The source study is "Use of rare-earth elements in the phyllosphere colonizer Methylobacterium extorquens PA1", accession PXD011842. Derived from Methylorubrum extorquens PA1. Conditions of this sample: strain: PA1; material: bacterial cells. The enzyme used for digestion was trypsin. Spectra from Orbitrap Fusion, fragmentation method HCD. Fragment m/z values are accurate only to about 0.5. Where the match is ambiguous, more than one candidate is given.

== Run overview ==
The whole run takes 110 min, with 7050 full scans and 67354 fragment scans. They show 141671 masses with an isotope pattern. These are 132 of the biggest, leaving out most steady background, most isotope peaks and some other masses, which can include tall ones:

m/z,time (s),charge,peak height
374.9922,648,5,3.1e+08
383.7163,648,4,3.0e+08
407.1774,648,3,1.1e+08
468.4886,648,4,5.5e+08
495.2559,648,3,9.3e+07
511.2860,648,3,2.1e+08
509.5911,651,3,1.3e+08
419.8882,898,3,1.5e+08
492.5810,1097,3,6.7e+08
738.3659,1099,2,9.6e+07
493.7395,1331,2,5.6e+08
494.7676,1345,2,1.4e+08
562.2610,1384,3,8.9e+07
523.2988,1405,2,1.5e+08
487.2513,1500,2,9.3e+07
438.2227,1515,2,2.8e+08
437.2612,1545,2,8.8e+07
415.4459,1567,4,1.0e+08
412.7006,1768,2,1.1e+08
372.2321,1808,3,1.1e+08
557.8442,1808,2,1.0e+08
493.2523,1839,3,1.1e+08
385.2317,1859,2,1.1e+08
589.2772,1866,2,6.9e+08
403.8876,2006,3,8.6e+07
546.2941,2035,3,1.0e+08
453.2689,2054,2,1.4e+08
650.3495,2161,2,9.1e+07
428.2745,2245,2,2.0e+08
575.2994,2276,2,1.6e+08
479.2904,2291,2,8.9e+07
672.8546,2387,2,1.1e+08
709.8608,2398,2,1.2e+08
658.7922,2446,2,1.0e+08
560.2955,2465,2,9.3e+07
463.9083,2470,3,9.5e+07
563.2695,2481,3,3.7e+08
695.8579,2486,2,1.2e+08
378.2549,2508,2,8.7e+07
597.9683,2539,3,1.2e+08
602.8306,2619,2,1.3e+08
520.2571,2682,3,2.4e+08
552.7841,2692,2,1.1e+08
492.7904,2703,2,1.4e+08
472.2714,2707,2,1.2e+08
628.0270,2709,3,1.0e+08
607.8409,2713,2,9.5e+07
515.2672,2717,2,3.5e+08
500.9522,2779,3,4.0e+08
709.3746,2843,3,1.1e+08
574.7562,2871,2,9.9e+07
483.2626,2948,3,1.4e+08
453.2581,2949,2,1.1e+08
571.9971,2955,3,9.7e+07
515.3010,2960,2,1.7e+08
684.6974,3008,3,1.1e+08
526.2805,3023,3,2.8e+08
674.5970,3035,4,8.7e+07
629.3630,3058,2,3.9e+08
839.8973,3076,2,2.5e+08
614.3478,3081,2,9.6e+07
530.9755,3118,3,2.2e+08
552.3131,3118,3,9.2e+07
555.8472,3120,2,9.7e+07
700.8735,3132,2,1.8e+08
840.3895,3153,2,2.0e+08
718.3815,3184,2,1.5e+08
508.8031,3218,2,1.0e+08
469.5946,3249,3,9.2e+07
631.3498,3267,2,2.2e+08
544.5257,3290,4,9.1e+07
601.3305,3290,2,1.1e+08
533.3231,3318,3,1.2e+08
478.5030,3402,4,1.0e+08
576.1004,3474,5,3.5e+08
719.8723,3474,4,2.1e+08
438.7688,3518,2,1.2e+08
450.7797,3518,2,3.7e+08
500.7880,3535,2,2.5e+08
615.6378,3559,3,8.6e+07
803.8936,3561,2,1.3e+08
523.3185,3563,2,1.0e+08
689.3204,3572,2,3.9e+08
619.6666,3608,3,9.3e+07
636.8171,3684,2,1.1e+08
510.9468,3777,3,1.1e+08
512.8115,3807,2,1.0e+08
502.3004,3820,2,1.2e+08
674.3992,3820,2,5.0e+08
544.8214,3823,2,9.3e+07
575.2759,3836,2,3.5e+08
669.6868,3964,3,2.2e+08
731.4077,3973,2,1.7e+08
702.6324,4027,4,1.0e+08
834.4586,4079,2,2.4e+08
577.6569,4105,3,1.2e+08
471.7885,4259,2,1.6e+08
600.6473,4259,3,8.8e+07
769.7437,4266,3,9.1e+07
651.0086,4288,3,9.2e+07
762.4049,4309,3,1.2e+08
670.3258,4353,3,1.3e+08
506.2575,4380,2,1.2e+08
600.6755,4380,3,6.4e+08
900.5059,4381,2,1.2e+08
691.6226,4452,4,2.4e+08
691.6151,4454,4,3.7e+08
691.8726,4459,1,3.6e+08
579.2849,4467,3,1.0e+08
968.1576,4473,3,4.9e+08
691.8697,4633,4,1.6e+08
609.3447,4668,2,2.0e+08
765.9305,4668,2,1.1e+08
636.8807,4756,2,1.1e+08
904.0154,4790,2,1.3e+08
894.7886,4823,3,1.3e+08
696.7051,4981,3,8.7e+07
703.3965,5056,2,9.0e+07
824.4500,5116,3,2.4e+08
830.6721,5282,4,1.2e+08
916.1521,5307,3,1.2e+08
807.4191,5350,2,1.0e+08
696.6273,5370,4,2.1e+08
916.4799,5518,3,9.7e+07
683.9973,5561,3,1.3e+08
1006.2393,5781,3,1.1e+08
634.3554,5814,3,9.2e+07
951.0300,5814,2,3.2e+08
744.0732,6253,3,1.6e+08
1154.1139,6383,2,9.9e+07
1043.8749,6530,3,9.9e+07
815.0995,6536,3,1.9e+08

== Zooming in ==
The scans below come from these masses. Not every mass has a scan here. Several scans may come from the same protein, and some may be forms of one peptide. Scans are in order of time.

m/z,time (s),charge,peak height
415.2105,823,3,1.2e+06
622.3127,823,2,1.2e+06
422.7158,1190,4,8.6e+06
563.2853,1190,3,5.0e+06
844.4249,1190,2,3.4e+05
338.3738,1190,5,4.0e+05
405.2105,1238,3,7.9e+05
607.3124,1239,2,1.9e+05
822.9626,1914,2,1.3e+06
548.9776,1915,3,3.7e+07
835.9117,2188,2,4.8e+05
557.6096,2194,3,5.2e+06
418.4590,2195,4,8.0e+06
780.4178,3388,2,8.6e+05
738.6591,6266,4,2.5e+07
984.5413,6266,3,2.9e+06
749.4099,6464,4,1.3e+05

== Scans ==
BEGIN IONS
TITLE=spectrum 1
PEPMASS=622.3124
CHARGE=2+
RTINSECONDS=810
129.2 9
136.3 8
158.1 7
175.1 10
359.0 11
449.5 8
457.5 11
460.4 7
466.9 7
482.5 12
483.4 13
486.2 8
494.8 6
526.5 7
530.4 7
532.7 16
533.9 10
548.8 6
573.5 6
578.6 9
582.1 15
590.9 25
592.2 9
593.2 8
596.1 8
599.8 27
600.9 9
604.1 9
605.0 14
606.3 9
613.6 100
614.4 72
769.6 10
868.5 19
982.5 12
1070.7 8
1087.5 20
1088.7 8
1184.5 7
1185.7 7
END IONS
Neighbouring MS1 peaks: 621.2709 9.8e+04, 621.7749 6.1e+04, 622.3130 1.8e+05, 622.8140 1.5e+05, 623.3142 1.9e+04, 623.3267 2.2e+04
Fragment ions: no assignments
Match: none found

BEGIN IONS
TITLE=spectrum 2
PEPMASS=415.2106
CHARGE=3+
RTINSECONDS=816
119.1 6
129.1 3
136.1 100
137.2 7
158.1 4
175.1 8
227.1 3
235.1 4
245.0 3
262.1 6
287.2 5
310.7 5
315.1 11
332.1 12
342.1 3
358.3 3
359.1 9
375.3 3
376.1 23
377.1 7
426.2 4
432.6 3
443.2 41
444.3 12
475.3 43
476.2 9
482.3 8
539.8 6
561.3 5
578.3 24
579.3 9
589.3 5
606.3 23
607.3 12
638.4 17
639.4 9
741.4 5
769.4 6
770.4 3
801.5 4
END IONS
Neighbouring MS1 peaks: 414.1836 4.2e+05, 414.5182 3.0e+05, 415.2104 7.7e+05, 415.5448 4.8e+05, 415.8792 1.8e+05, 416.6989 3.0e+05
Fragment ions: y1 at 175.1; y2 at 262.1; y3 at 376.1; y4 at 475.3; y5 at 638.4; y6 at 801.5; b3 at 315.1; b4 at 443.2; b5 at 606.3; b6 at 769.4; y2-NH3 at 245.0; y3-H2O at 358.3; y3-NH3 at 359.1; b2-NH3 at 227.1; b5-NH3 at 589.3; a1 at 129.1; a3 at 287.2; Imm-Y at 136.1; y3 isotope at 377.1; b4 isotope at 444.3; y4 isotope at 476.2; b5 isotope at 607.3; y5 isotope at 639.4; b6 isotope at 770.4
Match: RSAQYYVNSR (99%)
From: Small ribosomal subunit protein uS2 (rpsB, A9W4G3, Methylorubrum extorquens)

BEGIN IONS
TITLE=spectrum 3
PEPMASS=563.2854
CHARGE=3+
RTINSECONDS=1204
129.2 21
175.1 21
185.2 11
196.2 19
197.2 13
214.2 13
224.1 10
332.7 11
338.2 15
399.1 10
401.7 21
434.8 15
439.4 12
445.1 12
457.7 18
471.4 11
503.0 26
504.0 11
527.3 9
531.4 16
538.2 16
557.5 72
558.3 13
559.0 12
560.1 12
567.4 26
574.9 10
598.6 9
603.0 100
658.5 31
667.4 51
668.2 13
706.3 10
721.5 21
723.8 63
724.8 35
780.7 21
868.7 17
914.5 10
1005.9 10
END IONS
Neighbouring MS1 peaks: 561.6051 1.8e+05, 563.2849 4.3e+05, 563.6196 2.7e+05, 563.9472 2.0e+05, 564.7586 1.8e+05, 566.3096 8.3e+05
Fragment ions: y1 at 175.1; y3 at 399.1; y4 at 527.3; y6 at 721.5; y7 at 868.7; y7++ at 434.8; y10++ at 567.4; y11++ at 603.0; y12++ at 667.4; y13++ at 723.8; y14++ at 780.7; y12-H2O++ at 658.5; b2-H2O at 224.1; a2 at 214.2; prec-H2O+++ at 557.5
Match: QLLEAGAHFGHQSHR (99%)
From: Small ribosomal subunit protein uS2 (rpsB, A9W4G3, Methylorubrum extorquens)

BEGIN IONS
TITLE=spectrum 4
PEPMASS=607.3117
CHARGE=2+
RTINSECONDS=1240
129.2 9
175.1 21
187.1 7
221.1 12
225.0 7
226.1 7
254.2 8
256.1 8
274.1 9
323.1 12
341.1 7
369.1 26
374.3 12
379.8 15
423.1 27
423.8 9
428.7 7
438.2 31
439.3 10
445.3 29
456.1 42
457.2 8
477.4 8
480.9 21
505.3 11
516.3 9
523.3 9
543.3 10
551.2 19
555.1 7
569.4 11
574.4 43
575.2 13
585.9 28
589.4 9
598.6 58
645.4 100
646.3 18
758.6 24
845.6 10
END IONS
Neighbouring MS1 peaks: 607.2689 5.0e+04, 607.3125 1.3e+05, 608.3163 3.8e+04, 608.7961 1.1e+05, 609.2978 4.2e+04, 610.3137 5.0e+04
Fragment ions: y1 at 175.1; y3 at 374.3; y4 at 445.3; y5 at 574.4; y6 at 645.4; y7 at 758.6; y7++ at 379.8; y8 at 845.6; y9++ at 480.9; y10++ at 516.3; b3 at 254.2; b4 at 369.1; b5 at 456.1; b6 at 569.4; b5-H2O at 438.2; b6-H2O at 551.2; a4 at 341.1; prec-H2O++ at 598.6; b5 isotope at 457.2; y6 isotope at 646.3
Match: [Gln->pyro-Glu]-QAADSIAEAAKR (99%)
From: Small ribosomal subunit protein uS2 (rpsB, A9W4G3, Methylorubrum extorquens)

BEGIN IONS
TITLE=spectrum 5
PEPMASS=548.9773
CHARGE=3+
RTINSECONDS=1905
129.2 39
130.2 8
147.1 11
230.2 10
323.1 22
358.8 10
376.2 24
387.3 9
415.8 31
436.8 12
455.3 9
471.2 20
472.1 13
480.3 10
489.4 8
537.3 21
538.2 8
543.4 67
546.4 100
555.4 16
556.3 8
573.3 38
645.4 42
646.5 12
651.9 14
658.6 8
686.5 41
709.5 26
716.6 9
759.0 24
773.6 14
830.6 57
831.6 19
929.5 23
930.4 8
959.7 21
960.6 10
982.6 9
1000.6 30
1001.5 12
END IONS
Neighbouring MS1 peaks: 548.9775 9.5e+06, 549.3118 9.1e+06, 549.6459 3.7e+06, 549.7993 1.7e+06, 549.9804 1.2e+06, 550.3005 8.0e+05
Fragment ions: y1 at 147.1; y3 at 376.2; y4 at 489.4; y5 at 546.4; y6 at 645.4; y7 at 716.6; y8 at 773.6; y8++ at 387.3; y9 at 830.6; y9++ at 415.8; y10 at 959.7; y10++ at 480.3; y11++ at 537.3; y13++ at 651.9; y14++ at 709.5; y15++ at 759.0; b5 at 573.3; b6 at 686.5; b8++ at 436.8; b9 at 929.5; b10 at 1000.6; y1-H2O at 129.2; b4-NH3 at 455.3; b5-H2O at 555.4; b10-H2O at 982.6; a6 at 658.6; prec-H2O+++ at 543.4; y6 isotope at 646.5; y9 isotope at 831.6; b9 isotope at 930.4; y10 isotope at 960.6; b10 isotope at 1001.5
Match: KVDETLEGGAVGLTKK (99%)
From: Small ribosomal subunit protein uS2 (rpsB, A9W4G3, Methylorubrum extorquens)

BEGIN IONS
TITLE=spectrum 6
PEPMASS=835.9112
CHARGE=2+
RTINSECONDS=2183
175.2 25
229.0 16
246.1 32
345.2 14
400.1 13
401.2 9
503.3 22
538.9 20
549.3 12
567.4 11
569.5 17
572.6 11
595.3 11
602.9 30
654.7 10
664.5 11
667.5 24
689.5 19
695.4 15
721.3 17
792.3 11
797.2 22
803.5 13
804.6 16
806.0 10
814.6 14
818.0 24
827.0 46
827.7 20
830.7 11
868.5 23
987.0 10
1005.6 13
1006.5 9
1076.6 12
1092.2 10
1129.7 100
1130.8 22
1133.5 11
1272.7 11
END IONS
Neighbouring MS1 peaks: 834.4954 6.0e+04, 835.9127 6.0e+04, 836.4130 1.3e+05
Against scan 3, the neutral mass is about 17.03 Da lighter. Recurring here: that scan's y1, y6, y7, y11++ and y12++.
Fragment ions: y1 at 175.2; y5 at 664.5; y6 at 721.3; y7 at 868.5; y8 at 1005.6; y8++ at 503.3; y9 at 1076.6; y9++ at 538.9; y10 at 1133.5; y11++ at 602.9; y12++ at 667.5; b6 at 595.3; b8 at 803.5; b12 at 1272.7; a6 or y10++ at 567.4; prec-H2O++ at 827.0; y8 isotope at 1006.5
Match: [Gln->pyro-Glu]-QLLEAGAHFGHQSHR (99%)
From: Small ribosomal subunit protein uS2 (rpsB, A9W4G3, Methylorubrum extorquens)

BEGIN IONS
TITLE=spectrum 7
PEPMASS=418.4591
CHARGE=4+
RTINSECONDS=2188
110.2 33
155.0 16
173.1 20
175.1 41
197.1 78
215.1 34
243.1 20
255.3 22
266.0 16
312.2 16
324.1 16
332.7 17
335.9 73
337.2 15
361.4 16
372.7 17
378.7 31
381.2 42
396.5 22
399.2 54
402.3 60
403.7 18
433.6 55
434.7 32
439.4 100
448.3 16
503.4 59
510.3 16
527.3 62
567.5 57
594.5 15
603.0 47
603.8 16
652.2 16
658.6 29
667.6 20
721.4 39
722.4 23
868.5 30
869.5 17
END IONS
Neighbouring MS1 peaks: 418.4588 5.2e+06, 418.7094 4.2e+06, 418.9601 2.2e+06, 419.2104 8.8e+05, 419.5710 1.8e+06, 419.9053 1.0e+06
The same neutral mass as scan 6, at another charge and at about the same time. Shared peaks include scan 6's y1, y6, y7, y8++, y11++ and y12++.
Fragment ions: y1 at 175.1; y2 at 312.2; y3 at 399.2; y4 at 527.3; y5++ at 332.7; y6 at 721.4; y6++ at 361.4; y7 at 868.5; y8++ at 503.4; y8+++ at 335.9; y10++ at 567.5; y10+++ at 378.7; y11++ at 603.0; y12++ at 667.6; b8++ at 402.3; y12-H2O++ at 658.6; a2 at 197.1; a5 or y4-NH3 at 510.3; Imm-H at 110.2; y6 isotope at 722.4; y7 isotope at 869.5
Match: [Gln->pyro-Glu]-QLLEAGAHFGHQSHR (99%)
From: Small ribosomal subunit protein uS2 (rpsB, A9W4G3, Methylorubrum extorquens)

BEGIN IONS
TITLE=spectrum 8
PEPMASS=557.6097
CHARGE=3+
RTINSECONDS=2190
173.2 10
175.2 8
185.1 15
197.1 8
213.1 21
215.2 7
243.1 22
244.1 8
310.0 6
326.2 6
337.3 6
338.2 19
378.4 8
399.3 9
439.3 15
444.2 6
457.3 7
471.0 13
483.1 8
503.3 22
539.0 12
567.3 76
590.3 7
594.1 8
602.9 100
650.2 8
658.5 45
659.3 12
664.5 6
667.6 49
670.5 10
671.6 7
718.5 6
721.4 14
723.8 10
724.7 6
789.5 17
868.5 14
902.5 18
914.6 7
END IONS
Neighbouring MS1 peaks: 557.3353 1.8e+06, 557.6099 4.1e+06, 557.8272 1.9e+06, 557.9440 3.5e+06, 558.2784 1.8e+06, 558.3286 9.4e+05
Same neutral mass as scan 7, in a different charge state and at about the same time. Recurring here: scan 7's y1, y3, y6, y7, y8++, y10++, y11++ and y12++.
Fragment ions: y1 at 175.2; y3 at 399.3; y5 at 664.5; y6 at 721.4; y7 at 868.5; y8++ at 503.3; y9++ at 539.0; y10++ at 567.3; y11++ at 602.9; y12++ at 667.6; y13++ at 723.8; y13+++ at 483.1; b3 at 338.2; y12-H2O++ at 658.5; a2 at 197.1
Match: [Gln->pyro-Glu]-QLLEAGAHFGHQSHR (99%)
From: Small ribosomal subunit protein uS2 (rpsB, A9W4G3, Methylorubrum extorquens)

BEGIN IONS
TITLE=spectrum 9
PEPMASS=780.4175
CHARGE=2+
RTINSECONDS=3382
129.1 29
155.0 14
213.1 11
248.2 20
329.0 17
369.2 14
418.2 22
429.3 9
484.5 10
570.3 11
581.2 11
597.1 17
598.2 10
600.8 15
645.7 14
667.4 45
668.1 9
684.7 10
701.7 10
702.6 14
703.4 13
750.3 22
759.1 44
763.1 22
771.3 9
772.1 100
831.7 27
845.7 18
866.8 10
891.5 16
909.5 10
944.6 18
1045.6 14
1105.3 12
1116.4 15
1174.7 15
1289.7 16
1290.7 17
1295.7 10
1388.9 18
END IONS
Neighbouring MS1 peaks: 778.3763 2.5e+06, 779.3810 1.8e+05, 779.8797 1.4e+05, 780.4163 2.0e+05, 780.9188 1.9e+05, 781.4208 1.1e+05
Fragment ions: y2 at 248.2; y4 at 418.2; y8 at 702.6; y9 at 831.7; y10 at 944.6; y11 at 1045.6; y12 at 1174.7; y13 at 1289.7; y14 at 1388.9; y1-H2O at 129.1; b3-NH3 at 369.2; b13-NH3 at 1295.7; y13++ or y7 at 645.7; prec-H2O++ at 771.3
Match: [Carbamyl]-KVDETLEGGAVGLTK (80%); else K[Carbamyl]VDETLEGGAVGLTK (10%)
The doubt is over which residue is modified.
From: Small ribosomal subunit protein uS2 (rpsB, A9W4G3, Methylorubrum extorquens)

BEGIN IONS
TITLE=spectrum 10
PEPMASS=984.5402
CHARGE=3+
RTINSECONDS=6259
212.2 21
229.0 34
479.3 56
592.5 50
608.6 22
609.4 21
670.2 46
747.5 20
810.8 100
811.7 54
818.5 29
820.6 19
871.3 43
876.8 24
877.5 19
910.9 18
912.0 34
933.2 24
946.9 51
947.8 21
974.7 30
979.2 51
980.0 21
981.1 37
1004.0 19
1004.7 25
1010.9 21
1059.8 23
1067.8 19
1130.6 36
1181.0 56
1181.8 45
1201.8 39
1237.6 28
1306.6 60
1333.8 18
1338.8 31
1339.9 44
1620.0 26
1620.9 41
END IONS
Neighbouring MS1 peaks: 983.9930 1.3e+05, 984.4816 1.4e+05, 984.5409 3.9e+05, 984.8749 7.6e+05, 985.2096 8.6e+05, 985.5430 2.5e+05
Fragment ions: y7 at 747.5; y8 at 818.5; y10 at 1059.8; y11 at 1130.6; y12 at 1201.8; y13 at 1338.8; y13++ at 670.2; y16 at 1620.0; y16++ at 810.8; y18++ at 910.9; y19++ at 974.7; y23++ at 1181.0; y24++ at 1237.6; y25+++ at 871.3; b2 at 229.0; b4 at 479.3; b5 at 592.5; b7 at 820.6; b9 at 1004.7; b17++ at 912.0; b19++ at 1004.0; b20++ at 1067.8; b2-NH3 at 212.2; y27+++ or b18++ at 946.9
Match: NNIHIIDLAQTVPALHAALQAVSDTVAR (99%)
From: Small ribosomal subunit protein uS2 (rpsB, A9W4G3, Methylorubrum extorquens)

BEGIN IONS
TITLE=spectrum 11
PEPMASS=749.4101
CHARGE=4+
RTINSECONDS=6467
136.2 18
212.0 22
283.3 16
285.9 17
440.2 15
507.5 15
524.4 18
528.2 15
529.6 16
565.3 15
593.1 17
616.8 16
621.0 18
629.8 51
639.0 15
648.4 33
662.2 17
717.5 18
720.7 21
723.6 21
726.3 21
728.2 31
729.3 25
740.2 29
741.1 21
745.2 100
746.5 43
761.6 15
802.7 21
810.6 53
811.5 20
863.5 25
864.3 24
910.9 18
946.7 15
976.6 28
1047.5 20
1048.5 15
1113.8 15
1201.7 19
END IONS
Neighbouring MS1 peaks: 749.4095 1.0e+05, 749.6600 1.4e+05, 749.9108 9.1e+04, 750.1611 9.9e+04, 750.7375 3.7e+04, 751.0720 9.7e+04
Fragment ions: no assignments
Match: no confident match

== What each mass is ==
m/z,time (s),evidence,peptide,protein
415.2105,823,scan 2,RSAQYYVNSR,rpsB
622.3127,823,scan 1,unlabelled,-
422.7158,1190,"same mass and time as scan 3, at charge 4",QLLEAGAHFGHQSHR,rpsB
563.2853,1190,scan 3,QLLEAGAHFGHQSHR,rpsB
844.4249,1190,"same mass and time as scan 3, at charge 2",QLLEAGAHFGHQSHR,rpsB
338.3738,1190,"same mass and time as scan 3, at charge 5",QLLEAGAHFGHQSHR,rpsB
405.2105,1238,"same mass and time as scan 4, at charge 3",[Gln->pyro-Glu]-QAADSIAEAAKR,rpsB
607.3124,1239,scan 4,[Gln->pyro-Glu]-QAADSIAEAAKR,rpsB
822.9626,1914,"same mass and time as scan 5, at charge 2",KVDETLEGGAVGLTKK,rpsB
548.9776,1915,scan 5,KVDETLEGGAVGLTKK,rpsB
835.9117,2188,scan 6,[Gln->pyro-Glu]-QLLEAGAHFGHQSHR,rpsB
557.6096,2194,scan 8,[Gln->pyro-Glu]-QLLEAGAHFGHQSHR,rpsB
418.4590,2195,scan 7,[Gln->pyro-Glu]-QLLEAGAHFGHQSHR,rpsB
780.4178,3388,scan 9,[Carbamyl]-KVDETLEGGAVGLTK (site uncertain),rpsB
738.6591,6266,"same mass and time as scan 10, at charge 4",NNIHIIDLAQTVPALHAALQAVSDTVAR,rpsB
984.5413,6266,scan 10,NNIHIIDLAQTVPALHAALQAVSDTVAR,rpsB
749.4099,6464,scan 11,unlabelled,-

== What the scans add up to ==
- Scans 2, 3, 4, 5, 6, 7, 8, 9 and 10: 6 peptides of Small ribosomal subunit protein uS2 (rpsB, A9W4G3, Methylorubrum extorquens). These scans cover residues 9-23, 37-64, 76-96 and 117-132 of its 355 residues.